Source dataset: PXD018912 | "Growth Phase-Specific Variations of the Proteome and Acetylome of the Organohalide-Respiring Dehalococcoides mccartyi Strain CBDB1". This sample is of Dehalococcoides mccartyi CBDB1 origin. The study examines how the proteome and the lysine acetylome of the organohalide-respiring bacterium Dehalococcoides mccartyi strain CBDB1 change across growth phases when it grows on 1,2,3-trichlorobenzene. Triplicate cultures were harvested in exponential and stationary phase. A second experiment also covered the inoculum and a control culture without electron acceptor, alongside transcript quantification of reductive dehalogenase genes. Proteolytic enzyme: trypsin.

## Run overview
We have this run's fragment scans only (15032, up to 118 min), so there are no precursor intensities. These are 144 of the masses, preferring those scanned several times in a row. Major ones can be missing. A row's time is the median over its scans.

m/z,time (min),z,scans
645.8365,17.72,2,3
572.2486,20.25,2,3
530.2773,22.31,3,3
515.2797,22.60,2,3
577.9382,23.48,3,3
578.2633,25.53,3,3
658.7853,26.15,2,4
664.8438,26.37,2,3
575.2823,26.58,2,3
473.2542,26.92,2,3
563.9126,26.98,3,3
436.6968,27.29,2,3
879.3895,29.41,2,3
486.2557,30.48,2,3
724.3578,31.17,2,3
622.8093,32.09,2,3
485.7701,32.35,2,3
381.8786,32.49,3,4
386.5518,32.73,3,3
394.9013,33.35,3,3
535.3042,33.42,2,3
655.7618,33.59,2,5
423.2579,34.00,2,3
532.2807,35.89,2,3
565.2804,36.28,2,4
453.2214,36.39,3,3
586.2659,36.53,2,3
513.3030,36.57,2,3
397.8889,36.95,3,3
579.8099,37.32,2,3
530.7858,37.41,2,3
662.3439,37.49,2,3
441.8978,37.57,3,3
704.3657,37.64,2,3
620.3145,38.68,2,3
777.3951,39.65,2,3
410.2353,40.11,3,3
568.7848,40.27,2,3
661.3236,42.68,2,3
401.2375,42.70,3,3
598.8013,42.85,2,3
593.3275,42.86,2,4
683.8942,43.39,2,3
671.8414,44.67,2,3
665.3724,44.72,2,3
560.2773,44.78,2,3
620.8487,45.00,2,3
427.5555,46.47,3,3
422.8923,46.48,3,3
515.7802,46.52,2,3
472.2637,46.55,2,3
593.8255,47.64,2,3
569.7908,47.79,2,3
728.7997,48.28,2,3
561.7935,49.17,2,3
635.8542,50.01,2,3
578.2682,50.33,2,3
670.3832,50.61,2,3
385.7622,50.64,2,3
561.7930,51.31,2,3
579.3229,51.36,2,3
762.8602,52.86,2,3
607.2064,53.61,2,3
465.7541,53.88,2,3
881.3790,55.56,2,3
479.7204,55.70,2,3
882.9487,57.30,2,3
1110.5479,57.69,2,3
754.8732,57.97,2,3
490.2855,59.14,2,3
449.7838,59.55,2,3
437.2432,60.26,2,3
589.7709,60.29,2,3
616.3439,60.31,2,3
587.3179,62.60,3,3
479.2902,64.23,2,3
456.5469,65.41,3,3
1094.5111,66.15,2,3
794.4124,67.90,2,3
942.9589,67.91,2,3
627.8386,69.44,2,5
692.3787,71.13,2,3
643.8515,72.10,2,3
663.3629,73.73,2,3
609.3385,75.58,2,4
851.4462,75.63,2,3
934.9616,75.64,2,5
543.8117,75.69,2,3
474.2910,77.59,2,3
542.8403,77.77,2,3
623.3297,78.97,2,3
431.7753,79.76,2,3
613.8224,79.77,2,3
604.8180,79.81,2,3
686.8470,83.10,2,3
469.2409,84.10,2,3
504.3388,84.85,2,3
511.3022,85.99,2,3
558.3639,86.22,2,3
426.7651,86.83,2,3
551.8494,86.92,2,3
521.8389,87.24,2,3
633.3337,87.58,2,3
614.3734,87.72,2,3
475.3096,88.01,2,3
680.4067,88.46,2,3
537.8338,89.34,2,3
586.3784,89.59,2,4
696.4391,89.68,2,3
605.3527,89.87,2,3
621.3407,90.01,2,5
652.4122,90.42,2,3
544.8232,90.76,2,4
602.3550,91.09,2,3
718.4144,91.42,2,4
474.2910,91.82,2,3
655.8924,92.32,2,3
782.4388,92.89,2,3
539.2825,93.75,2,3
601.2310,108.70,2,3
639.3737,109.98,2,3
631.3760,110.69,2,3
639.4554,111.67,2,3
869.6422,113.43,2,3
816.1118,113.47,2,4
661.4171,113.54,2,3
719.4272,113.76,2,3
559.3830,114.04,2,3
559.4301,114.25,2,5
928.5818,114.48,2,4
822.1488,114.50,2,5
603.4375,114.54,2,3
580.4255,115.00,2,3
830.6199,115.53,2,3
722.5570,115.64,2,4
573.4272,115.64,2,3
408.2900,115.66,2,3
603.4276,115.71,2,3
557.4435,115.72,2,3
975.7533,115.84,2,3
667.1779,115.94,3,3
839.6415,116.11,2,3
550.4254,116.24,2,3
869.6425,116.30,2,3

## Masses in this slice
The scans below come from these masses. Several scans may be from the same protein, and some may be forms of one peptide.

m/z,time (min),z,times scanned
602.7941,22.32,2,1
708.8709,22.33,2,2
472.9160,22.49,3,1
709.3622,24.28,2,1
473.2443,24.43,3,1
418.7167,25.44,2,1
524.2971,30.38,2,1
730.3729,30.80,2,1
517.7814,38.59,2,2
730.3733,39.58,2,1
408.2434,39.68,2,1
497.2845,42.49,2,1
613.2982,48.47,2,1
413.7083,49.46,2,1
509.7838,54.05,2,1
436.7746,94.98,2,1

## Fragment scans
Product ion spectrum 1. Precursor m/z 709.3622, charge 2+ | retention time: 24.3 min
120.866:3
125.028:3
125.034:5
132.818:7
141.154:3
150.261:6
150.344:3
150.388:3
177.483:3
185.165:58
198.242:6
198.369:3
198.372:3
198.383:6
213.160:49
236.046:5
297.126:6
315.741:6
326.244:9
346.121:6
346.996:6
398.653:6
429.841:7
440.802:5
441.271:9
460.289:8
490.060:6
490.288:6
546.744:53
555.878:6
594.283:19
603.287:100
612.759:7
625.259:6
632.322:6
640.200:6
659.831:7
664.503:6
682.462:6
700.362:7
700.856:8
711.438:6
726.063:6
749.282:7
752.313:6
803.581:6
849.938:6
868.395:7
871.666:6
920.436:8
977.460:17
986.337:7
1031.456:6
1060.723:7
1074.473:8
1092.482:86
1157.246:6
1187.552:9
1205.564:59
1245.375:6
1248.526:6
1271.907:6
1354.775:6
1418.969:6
Peaks accounted for:
460.289 y4+
920.436 y8+
977.460 y9+
1092.482 y10+
546.744 y10++
1205.564 y11+
603.287 y11++
659.831 y12++
213.160 b2+
326.244 b3+
441.271 b4+
1074.473 y10-H2O+
1187.552 y11-H2O+
594.283 y11-H2O++
185.165 a2+
700.362 precursor-H2O++
700.856 precursor-NH3++
Best match: VIIN(+0.98)GTDEDKNAK
Conf.: 99%

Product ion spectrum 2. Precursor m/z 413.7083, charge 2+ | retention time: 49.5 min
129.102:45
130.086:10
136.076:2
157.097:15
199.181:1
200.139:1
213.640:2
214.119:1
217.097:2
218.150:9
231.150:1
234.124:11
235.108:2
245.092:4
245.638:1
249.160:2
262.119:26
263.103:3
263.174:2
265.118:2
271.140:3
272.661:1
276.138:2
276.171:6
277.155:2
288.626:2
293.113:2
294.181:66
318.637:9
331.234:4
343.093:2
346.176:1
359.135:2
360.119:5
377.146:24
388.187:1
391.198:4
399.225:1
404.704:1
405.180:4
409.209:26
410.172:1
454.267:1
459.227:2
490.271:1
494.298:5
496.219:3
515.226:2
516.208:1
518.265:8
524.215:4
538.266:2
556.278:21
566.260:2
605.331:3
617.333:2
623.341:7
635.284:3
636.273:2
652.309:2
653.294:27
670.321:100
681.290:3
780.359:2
Peaks accounted for:
294.181 y2+
409.209 y3+
556.278 y4+
670.321 y5+
157.097 b2+
271.140 b3+
130.086 y1-NH3+
276.171 y2-H2O+
277.155 y2-NH3+
391.198 y3-H2O+
538.266 y4-H2O+
652.309 y5-H2O+
653.294 y5-NH3+
515.226 b5-H2O+
516.208 b5-NH3+
129.102 a2+
404.704 precursor-H2O++
214.119 VN internal
234.124 NF-CO internal
235.108 FD-CO internal
262.119 NF internal
263.103 FD internal
377.146 NFD internal
410.172 FDF internal
524.215 NFDF internal
Best match: GVNFDFK
Conf.: 99%
Another precursor seems to contribute: M(+15.99)KELVEYIAK, 3+, precursor 413.89. Ions: y2+ 218.150, b2+ 276.138, y3+ 331.234, b3+ 405.180, y4+ 494.298, b4+ 518.265, b5+ 617.333, y5+ 623.341

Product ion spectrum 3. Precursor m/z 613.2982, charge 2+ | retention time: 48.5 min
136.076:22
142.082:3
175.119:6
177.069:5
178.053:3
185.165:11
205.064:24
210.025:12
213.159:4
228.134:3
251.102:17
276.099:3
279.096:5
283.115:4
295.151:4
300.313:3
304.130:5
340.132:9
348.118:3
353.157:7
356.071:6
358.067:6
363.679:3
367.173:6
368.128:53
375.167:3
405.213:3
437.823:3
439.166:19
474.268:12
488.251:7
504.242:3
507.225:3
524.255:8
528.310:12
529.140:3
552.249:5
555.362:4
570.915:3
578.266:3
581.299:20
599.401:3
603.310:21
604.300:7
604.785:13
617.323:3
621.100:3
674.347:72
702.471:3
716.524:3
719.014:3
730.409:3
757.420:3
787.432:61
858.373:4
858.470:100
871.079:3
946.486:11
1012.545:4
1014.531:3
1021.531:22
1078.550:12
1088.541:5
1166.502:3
Peaks accounted for:
175.119 y1+
474.268 y4+
603.310 y5+
674.347 y6+
787.432 y7+
858.470 y8+
1021.531 y9+
1078.550 y10+
205.064 b2+
368.128 b3+
439.166 b4+
552.249 b5+
304.130 b3-CH4SO+
375.167 b4-CH4SO+
488.251 b5-CH4SO+
177.069 a2+
340.132 a3+
524.255 a5+
581.299 precursor-CH4SO++
604.785 precursor-NH3++
405.213 GYAL internal
136.076 Y immonium
Best match: M(+15.99)GYALAEEAVR
Conf.: 99%

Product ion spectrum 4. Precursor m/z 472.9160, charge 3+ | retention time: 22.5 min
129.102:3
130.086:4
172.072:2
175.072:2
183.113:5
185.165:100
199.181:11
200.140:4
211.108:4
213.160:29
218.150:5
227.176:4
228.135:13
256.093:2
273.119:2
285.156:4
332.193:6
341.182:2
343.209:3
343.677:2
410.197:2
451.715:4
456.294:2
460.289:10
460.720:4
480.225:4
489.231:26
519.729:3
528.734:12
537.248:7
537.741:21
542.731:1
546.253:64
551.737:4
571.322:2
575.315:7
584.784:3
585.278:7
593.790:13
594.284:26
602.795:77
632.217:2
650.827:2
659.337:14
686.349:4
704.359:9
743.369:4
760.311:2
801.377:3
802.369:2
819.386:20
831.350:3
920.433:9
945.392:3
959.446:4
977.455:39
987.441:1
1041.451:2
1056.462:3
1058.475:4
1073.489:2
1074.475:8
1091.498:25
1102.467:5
Relative to scan 1, this peptide measures about 0.98 Da lighter. The peaks in common include scan 1's b2+, y4+, y8+ and y9+. Shifted by that mass, divided by the ion's charge: scan 1's y10+ to 1091.498, y10++ to 546.253, y11++ to 602.795, y12++ to 659.337.
Peaks accounted for:
218.150 y2+
332.193 y3+
460.289 y4+
575.315 y5+
704.359 y6+
819.386 y7+
410.197 y7++
920.433 y8+
460.720 y8++
977.455 y9+
489.231 y9++
1091.498 y10+
546.253 y10++
602.795 y11++
659.337 y12++
213.160 b2+
129.102 y1-H2O+
130.086 y1-NH3+
200.140 y2-H2O+
686.349 y6-H2O+
343.677 y6-H2O++
801.377 y7-H2O+
451.715 y8-H2O++
959.446 y9-H2O+
480.225 y9-H2O++
1073.489 y10-H2O+
1074.475 y10-NH3+
537.248 y10-H2O++
537.741 y10-NH3++
593.790 y11-H2O++
594.284 y11-NH3++
650.827 y12-NH3++
185.165 a2+
172.072 NG internal
199.181 II-CO internal
227.176 II internal
228.135 IN internal
273.119 NGT internal
285.156 ING internal
Best match: VIINGTDEDKNAK
Conf.: 99%
Another precursor seems to contribute: DSGDDLPAR, 2+, precursor 473.22. Ions: y3+ 343.209, y4+ 456.294, y5+ 571.322, y7+ 743.369

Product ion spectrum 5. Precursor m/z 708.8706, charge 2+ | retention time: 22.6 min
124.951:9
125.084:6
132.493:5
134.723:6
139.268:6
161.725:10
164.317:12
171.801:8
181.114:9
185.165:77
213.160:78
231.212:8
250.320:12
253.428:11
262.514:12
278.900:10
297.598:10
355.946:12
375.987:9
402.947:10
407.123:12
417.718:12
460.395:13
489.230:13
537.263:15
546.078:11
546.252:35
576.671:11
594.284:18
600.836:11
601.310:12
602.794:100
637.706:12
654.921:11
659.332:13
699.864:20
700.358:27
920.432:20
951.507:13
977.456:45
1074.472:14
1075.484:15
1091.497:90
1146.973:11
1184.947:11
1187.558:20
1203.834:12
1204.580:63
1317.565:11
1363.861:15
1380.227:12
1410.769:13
Same neutral mass as scan 4, at another charge and at about the same time. Recurring here: that scan's b2+, y8+, y9+, y9++, y10+, y10++, y11++ and y12++.
Peaks accounted for:
920.432 y8+
977.456 y9+
489.230 y9++
1091.497 y10+
546.252 y10++
1204.580 y11+
602.794 y11++
659.332 y12++
213.160 b2+
1074.472 y10-NH3+
1187.558 y11-NH3+
594.284 y11-NH3++
185.165 a2+
699.864 precursor-H2O++
700.358 precursor-NH3++
1075.484 y10-NH3+ isotope
Best match: VIINGTDEDKNAK
Conf.: 90%

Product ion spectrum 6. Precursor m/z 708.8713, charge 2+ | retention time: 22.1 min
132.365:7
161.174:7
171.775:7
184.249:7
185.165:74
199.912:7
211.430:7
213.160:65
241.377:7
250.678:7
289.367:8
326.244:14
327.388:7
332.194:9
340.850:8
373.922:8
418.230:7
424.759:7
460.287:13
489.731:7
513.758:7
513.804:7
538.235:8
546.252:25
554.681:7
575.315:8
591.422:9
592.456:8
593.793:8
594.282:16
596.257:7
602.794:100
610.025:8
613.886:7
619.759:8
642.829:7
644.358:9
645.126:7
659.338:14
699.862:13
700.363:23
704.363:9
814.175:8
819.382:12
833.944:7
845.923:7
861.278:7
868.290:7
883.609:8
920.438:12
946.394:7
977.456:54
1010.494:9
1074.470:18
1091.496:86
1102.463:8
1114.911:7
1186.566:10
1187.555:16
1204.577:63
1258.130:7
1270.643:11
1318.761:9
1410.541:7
The same precursor as scan 5. Recurring here: that scan's b2+, y8+, y9+, y10+, y10++, y11+, y11++ and y12++.
Peaks accounted for:
332.194 y3+
460.287 y4+
575.315 y5+
704.363 y6+
819.382 y7+
920.438 y8+
977.456 y9+
1091.496 y10+
546.252 y10++
1204.577 y11+
602.794 y11++
659.338 y12++
213.160 b2+
326.244 b3+
1074.470 y10-NH3+
1186.566 y11-H2O+
1187.555 y11-NH3+
593.793 y11-H2O++
594.282 y11-NH3++
185.165 a2+
699.862 precursor-H2O++
700.363 precursor-NH3++
Best match: VIINGTDEDKNAK
Conf.: 99%

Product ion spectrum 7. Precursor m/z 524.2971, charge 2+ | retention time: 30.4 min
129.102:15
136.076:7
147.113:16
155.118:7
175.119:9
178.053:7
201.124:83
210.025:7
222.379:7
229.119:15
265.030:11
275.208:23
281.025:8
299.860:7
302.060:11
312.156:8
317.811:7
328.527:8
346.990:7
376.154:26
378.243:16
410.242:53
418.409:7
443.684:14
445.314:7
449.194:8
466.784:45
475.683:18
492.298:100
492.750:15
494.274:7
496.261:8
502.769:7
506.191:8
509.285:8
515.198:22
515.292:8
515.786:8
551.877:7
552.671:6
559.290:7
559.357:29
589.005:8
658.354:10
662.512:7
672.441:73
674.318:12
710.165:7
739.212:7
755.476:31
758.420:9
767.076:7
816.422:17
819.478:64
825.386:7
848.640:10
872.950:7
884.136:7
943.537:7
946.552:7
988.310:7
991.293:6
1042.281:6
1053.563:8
Peaks accounted for:
147.113 y1+
275.208 y2+
445.314 y4+
559.357 y5+
672.441 y6+
819.478 y7+
410.242 y7++
466.784 y8++
229.119 b2+
376.154 b3+
674.318 b6+
129.102 y1-H2O+
755.476 y7-CH4SO+
378.243 y7-CH4SO++
312.156 b3-CH4SO+
201.124 a2+
492.298 precursor-CH4SO++
515.292 precursor-H2O++
515.786 precursor-NH3++
Best match: DLM(+15.99)INAVKK
Conf.: 99%

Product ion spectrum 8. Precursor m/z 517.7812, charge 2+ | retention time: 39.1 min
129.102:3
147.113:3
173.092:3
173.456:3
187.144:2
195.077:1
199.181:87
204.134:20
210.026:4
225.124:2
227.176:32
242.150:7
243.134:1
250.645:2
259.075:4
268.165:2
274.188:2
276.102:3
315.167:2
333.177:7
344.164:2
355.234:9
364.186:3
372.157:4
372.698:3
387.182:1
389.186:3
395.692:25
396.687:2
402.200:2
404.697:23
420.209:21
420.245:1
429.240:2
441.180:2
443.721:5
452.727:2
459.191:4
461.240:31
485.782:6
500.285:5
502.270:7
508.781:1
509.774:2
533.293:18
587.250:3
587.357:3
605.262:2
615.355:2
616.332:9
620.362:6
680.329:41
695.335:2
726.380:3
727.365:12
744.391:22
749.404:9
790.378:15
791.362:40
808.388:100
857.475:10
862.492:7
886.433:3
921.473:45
Peaks accounted for:
147.113 y1+
204.134 y2+
333.177 y3+
420.209 y4+
533.293 y5+
680.329 y6+
808.388 y7+
404.697 y7++
921.473 y8+
461.240 y8++
227.176 b2+
355.234 b3+
502.270 b4+
615.355 b5+
129.102 y1-H2O+
315.167 y3-H2O+
402.200 y4-H2O+
616.332 y6-CH4SO+
744.391 y7-CH4SO+
790.378 y7-H2O+
791.362 y7-NH3+
372.698 y7-CH4SO++
395.692 y7-H2O++
857.475 y8-CH4SO+
429.240 y8-CH4SO++
452.727 y8-NH3++
199.181 a2+
587.357 a5+
485.782 precursor-CH4SO++
508.781 precursor-H2O++
242.150 LQ internal
276.102 QM(+15.99) internal
389.186 LQM(+15.99) internal
Best match: ILQM(+15.99)LSEGK
Conf.: 99%

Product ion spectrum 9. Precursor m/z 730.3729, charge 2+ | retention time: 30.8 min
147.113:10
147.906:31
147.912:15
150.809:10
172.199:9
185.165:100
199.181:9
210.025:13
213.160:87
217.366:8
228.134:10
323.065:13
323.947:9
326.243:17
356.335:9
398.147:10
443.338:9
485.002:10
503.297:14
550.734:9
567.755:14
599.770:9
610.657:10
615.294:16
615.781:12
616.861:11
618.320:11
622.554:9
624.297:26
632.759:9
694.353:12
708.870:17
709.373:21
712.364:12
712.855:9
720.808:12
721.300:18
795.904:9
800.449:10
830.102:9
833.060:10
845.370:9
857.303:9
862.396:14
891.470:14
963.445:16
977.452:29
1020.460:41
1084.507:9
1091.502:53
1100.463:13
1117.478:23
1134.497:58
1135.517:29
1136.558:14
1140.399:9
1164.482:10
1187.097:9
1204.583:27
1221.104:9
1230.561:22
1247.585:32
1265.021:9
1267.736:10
Relative to scan 6, this peptide measures about 43.00 Da heavier. The peaks in common include that scan's b2+ and b3+. Shifted by that mass: scan 6's y4+ to 503.297, y5+ to 618.320, y7+ to 862.396, y8+ to 963.445, y9+ to 1020.460.
Peaks accounted for:
147.113 y1+
503.297 y4+
618.320 y5+
862.396 y7+
963.445 y8+
1020.460 y9+
1134.497 y10+
567.755 y10++
1247.585 y11+
624.297 y11++
213.160 b2+
326.243 b3+
845.370 y7-NH3+
1117.478 y10-NH3+
1230.561 y11-NH3+
615.294 y11-H2O++
615.781 y11-NH3++
185.165 a2+
228.134 IN internal
Best match: VIINGTDEDK(+43.01)NAK
Conf.: 70%
Lower-ranked matches: VIINGTDEDKNAK(+43.01) (prob. 15%)
Too few site-determining ions to place the modification firmly.

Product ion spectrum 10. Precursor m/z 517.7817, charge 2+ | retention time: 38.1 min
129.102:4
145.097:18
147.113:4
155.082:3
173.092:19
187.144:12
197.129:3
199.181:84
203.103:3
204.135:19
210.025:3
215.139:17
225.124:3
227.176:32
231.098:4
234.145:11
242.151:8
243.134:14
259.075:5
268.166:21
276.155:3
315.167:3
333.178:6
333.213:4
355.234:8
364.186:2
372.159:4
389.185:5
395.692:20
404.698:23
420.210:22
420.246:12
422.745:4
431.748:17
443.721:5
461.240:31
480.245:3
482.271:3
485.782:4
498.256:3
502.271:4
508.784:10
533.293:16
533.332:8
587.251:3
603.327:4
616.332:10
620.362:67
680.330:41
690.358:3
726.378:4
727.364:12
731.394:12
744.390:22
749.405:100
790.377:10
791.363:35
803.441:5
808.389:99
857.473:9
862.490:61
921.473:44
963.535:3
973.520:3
The same precursor as scan 8. Recurring here: scan 8's y3+, y4+, y5+, y6+, y7+, y7++, y8+ and y8++.
Peaks accounted for:
147.113 y1+
204.135 y2+
333.178 y3+
420.210 y4+
533.293 y5+
680.330 y6+
808.389 y7+
404.698 y7++
921.473 y8+
461.240 y8++
227.176 b2+
355.234 b3+
502.271 b4+
129.102 y1-H2O+
315.167 y3-H2O+
616.332 y6-CH4SO+
744.390 y7-CH4SO+
790.377 y7-H2O+
791.363 y7-NH3+
395.692 y7-H2O++
857.473 y8-CH4SO+
199.181 a2+
485.782 precursor-CH4SO++
242.151 LQ internal
389.185 LQM(+15.99) internal
Best match: ILQM(+15.99)LSEGK
Conf.: 99%
Another precursor seems to contribute: ATIESLSVSK, 2+, precursor 517.79. Ions: b2+ 173.092, y2+ 234.145, y3+ 333.213, y4+ 420.246, y5+ 533.332, y6+ 620.362, y7+ 749.405, y8+ 862.490, y9+ 963.535

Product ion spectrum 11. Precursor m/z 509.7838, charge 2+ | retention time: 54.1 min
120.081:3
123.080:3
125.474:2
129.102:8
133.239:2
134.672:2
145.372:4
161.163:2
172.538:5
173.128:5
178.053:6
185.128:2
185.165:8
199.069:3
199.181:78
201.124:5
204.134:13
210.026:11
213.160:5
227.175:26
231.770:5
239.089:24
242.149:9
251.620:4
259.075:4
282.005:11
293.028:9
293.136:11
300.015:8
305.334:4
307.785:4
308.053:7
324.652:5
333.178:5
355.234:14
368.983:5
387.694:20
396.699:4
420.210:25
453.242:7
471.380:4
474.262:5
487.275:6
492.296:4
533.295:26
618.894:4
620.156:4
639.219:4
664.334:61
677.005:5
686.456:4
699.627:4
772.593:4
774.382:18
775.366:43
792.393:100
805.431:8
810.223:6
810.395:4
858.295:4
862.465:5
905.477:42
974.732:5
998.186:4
Relative to scan 8, this peptide measures about 15.99 Da lighter. The peaks in common include scan 8's b2+, b3+, y2+, y3+, y4+ and y5+. Shifted by that mass, divided by the ion's charge: that scan's y6+ to 664.334, y7+ to 792.393, y7++ to 396.699, y8+ to 905.477, y8++ to 453.242.
Peaks accounted for:
204.134 y2+
333.178 y3+
420.210 y4+
533.295 y5+
664.334 y6+
792.393 y7+
396.699 y7++
905.477 y8+
453.242 y8++
227.175 b2+
355.234 b3+
129.102 y1-H2O+
774.382 y7-H2O+
775.366 y7-NH3+
387.694 y7-H2O++
199.181 a2+
173.128 LS-CO internal
201.124 LS internal
242.149 LQ internal
Best match: ILQMLSEGK
Conf.: 99%

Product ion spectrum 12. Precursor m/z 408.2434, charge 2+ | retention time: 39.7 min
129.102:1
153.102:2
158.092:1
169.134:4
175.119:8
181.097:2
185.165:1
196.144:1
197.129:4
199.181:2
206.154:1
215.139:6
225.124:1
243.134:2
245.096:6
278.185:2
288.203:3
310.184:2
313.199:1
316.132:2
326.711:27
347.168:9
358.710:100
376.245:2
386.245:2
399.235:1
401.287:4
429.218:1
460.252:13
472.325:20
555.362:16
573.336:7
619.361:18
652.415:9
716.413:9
Peaks accounted for:
175.119 y1+
288.203 y2+
401.287 y3+
472.325 y4+
619.361 y5+
310.184 y5++
716.413 y6+
358.710 y6++
197.129 b2+
158.092 y1-NH3+
555.362 y5-CH4SO+
278.185 y5-CH4SO++
652.415 y6-CH4SO+
326.711 y6-CH4SO++
169.134 a2+
376.245 precursor-CH4SO++
399.235 precursor-H2O++
245.096 PM(+15.99) internal
316.132 PM(+15.99)A internal
429.218 PM(+15.99)AL internal
Best match: VPM(+15.99)ALLR
Conf.: 98%

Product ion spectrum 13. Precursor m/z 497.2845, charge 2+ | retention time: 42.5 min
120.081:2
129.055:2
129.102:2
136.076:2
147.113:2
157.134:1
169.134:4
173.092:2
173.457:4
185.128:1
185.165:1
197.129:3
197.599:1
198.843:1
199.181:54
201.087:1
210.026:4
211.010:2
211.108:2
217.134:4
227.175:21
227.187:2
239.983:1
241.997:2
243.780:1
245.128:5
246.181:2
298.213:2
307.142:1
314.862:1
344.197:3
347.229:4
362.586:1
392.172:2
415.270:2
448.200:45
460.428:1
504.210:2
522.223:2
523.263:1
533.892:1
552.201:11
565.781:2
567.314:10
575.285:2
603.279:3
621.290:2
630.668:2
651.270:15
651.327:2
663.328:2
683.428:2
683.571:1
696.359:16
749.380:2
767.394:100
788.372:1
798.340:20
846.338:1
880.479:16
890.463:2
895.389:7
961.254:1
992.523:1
Peaks accounted for:
147.113 y1+
246.181 y2+
347.229 y3+
567.314 y5+
696.359 y6+
767.394 y7+
880.479 y8+
227.175 b2+
298.213 b3+
129.102 y1-H2O+
749.380 y7-H2O+
199.181 a2+
157.134 LA-CO internal
173.092 AE-CO internal
185.128 LA internal
201.087 AE internal
136.076 Y immonium
Best match: LLAEGYTVK
Conf.: 99%
Another precursor seems to contribute: VPFVC(+57.02)GC(+57.02)R, 2+, precursor 497.73. Ions: b2+ 197.129, b3+ 344.197, y3+ 392.172, y4+ 552.201, y5+ 651.270, y6+ 798.340, y7+ 895.389

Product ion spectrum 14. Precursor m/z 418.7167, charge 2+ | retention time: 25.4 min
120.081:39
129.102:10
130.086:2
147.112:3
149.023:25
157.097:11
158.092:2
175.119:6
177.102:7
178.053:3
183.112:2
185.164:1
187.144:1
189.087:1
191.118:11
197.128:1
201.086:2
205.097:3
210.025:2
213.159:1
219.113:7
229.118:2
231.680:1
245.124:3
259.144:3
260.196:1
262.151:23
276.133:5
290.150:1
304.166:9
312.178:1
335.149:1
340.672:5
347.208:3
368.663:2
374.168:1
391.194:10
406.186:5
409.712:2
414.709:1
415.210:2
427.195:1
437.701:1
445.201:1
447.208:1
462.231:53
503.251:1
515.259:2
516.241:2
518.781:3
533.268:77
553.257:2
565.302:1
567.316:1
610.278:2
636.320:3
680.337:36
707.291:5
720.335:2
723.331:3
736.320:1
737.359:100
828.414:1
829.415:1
Peaks accounted for:
175.119 y1+
262.151 y2+
391.194 y3+
462.231 y4+
533.268 y5+
680.337 y6+
340.672 y6++
737.359 y7+
157.097 b2+
304.166 b3+
158.092 y1-NH3+
245.124 y2-NH3+
374.168 y3-NH3+
445.201 y4-NH3+
515.259 y5-H2O+
516.241 y5-NH3+
720.335 y7-NH3+
129.102 a2+
409.712 precursor-H2O++
177.102 GF-CO internal
191.118 FA-CO internal
201.086 AE internal
205.097 GF internal
219.113 FA internal
276.133 GFA internal
290.150 FAA internal
120.081 F immonium
Best match: VGFAAESR
Conf.: 99%

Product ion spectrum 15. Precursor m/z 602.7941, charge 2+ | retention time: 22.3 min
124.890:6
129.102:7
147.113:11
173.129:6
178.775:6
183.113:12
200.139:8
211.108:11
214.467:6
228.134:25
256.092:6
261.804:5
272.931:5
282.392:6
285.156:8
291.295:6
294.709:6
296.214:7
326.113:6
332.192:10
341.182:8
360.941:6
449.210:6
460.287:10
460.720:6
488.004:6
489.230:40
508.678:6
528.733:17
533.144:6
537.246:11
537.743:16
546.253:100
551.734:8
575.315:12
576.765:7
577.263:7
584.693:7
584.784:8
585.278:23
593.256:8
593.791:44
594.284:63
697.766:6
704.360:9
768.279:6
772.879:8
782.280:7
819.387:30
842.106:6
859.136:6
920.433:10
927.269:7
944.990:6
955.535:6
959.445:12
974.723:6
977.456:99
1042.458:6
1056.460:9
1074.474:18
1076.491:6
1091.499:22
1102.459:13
Relative to scan 4, the neutral mass is about 212.15 Da lighter. Recurring here: that scan's y6+, y7+, y8+, y8++, y9+, y9++, y10+ and y10++.
Peaks accounted for:
147.113 y1+
332.192 y3+
460.287 y4+
575.315 y5+
704.360 y6+
819.387 y7+
920.433 y8+
460.720 y8++
977.456 y9+
489.230 y9++
1091.499 y10+
546.253 y10++
228.134 b2+
285.156 b3+
129.102 y1-H2O+
959.445 y9-H2O+
1074.474 y10-NH3+
537.246 y10-H2O++
537.743 y10-NH3++
211.108 b2-NH3+
200.139 a2+
593.791 precursor-H2O++
594.284 precursor-NH3++
Best match: INGTDEDKNAK
Conf.: 99%

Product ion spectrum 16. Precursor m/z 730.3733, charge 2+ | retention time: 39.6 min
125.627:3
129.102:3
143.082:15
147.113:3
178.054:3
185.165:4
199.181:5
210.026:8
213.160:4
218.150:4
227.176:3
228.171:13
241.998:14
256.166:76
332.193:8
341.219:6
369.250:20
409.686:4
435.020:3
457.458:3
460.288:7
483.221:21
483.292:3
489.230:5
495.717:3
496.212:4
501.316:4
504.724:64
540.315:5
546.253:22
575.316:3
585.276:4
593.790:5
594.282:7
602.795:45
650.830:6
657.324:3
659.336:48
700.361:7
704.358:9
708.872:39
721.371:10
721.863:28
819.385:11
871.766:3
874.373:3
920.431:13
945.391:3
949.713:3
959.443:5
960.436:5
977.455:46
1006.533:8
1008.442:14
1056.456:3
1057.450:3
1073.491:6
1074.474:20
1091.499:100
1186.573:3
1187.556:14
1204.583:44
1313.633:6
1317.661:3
Relative to scan 6, this peptide measures about 43.00 Da heavier. Recurring here: that scan's y7+, y8+, y9+, y10+, y10++, y11+, y11++ and y12++. Shifted by that mass: scan 6's b2+ to 256.166, b3+ to 369.250.
Peaks accounted for:
147.113 y1+
218.150 y2+
332.193 y3+
460.288 y4+
575.316 y5+
704.358 y6+
819.385 y7+
920.431 y8+
977.455 y9+
489.230 y9++
1091.499 y10+
546.253 y10++
1204.583 y11+
602.795 y11++
1317.661 y12+
659.336 y12++
143.082 b1+
256.166 b2+
369.250 b3+
483.292 b4+
540.315 b5+
1313.633 b12+
657.324 b12++
129.102 y1-H2O+
959.443 y9-H2O+
960.436 y9-NH3+
1073.491 y10-H2O+
1074.474 y10-NH3+
1186.573 y11-H2O+
1187.556 y11-NH3+
593.790 y11-H2O++
594.282 y11-NH3++
650.830 y12-NH3++
228.171 a2+
721.371 precursor-H2O++
721.863 precursor-NH3++
199.181 II-CO internal
227.176 II internal
341.219 IIN internal
Best match: (+43.01)-VIINGTDEDKNAK
Conf.: 75%

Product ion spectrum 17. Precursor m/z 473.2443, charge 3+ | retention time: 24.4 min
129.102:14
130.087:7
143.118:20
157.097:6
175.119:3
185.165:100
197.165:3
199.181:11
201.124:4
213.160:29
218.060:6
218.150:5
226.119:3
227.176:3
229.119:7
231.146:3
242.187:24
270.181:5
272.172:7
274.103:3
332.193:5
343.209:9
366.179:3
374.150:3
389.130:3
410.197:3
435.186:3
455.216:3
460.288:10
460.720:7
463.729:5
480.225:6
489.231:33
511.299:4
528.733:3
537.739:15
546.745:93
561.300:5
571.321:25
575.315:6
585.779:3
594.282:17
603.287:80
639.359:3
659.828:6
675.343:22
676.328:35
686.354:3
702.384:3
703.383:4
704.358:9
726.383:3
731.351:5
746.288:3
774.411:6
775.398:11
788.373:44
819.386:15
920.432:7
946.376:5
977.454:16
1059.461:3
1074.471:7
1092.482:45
The same neutral mass as scan 1, in a different charge state and at about the same time. Recurring here: that scan's b2+, y4+, y8+, y9+, y10+, y10++, y11++ and y12++.
Peaks accounted for:
218.150 y2+
332.193 y3+
460.288 y4+
575.315 y5+
704.358 y6+
819.386 y7+
410.197 y7++
920.432 y8+
460.720 y8++
977.454 y9+
489.231 y9++
1092.482 y10+
546.745 y10++
603.287 y11++
659.828 y12++
213.160 b2+
129.102 y1-H2O+
130.087 y1-NH3+
201.124 y2-NH3+
686.354 y6-H2O+
480.225 y9-H2O++
1074.471 y10-H2O+
537.739 y10-H2O++
594.282 y11-H2O++
185.165 a2+
199.181 II-CO internal
227.176 II internal
229.119 IN(+0.98) internal
274.103 N(+0.98)GT internal
389.130 N(+0.98)GTD internal
Best match: VIIN(+0.98)GTDEDKNAK
Conf.: 99%

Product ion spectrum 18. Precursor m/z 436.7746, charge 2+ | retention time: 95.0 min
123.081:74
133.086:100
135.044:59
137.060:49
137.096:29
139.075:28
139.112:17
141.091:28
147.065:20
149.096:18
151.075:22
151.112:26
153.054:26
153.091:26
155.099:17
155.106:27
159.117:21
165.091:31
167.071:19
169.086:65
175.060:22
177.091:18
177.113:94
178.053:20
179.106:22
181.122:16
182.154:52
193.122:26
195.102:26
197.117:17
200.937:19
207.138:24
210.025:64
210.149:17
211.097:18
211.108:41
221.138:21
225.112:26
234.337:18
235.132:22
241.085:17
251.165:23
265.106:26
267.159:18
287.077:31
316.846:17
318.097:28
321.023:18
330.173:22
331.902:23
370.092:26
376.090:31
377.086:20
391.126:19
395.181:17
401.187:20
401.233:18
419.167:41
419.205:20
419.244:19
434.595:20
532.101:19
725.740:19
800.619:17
Peaks accounted for: none made
Best match: unidentified

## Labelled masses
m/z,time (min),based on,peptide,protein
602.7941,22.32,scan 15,INGTDEDKNAK,cbdbA565
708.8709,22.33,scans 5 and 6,VIINGTDEDKNAK,cbdbA565
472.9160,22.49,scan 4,VIINGTDEDKNAK,cbdbA565
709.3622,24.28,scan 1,VIIN(+0.98)GTDEDKNAK,cbdbA565
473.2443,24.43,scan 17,VIIN(+0.98)GTDEDKNAK,cbdbA565
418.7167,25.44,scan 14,VGFAAESR,coaBC
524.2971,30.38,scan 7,DLM(+15.99)INAVKK,coaBC
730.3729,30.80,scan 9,VIINGTDEDK(+43.01)NAK (site uncertain),cbdbA565
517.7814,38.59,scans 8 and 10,ILQM(+15.99)LSEGK,cbdbA565
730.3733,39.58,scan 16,(+43.01)-VIINGTDEDKNAK (uncertain),"cbdbA565, if the peptide is right"
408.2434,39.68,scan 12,VPM(+15.99)ALLR,cbdbA565
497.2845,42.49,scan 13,LLAEGYTVK,coaBC
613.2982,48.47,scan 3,M(+15.99)GYALAEEAVR,coaBC
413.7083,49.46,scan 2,GVNFDFK,cbdbA565
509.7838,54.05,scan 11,ILQMLSEGK,cbdbA565
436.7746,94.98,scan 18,unassigned,-

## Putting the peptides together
- Scans 1, 2, 4, 5, 6, 8, 9, 10, 11, 12, 15 and 17: 5 peptides of YvlB/LiaX N-terminal domain-containing protein (cbdbA565, A0A916KM28). These scans cover residues 8-16, 53-65, 70-76 and 101-107 of its 140 residues. Scan 16 may belong here too.
- Scans 3, 7, 13 and 14: 4 peptides of Coenzyme A biosynthesis bifunctional protein CoaBC (coaBC, A0A916KLV3). These scans cover residues 27-35, 215-225 and 317-333 of its 393 residues.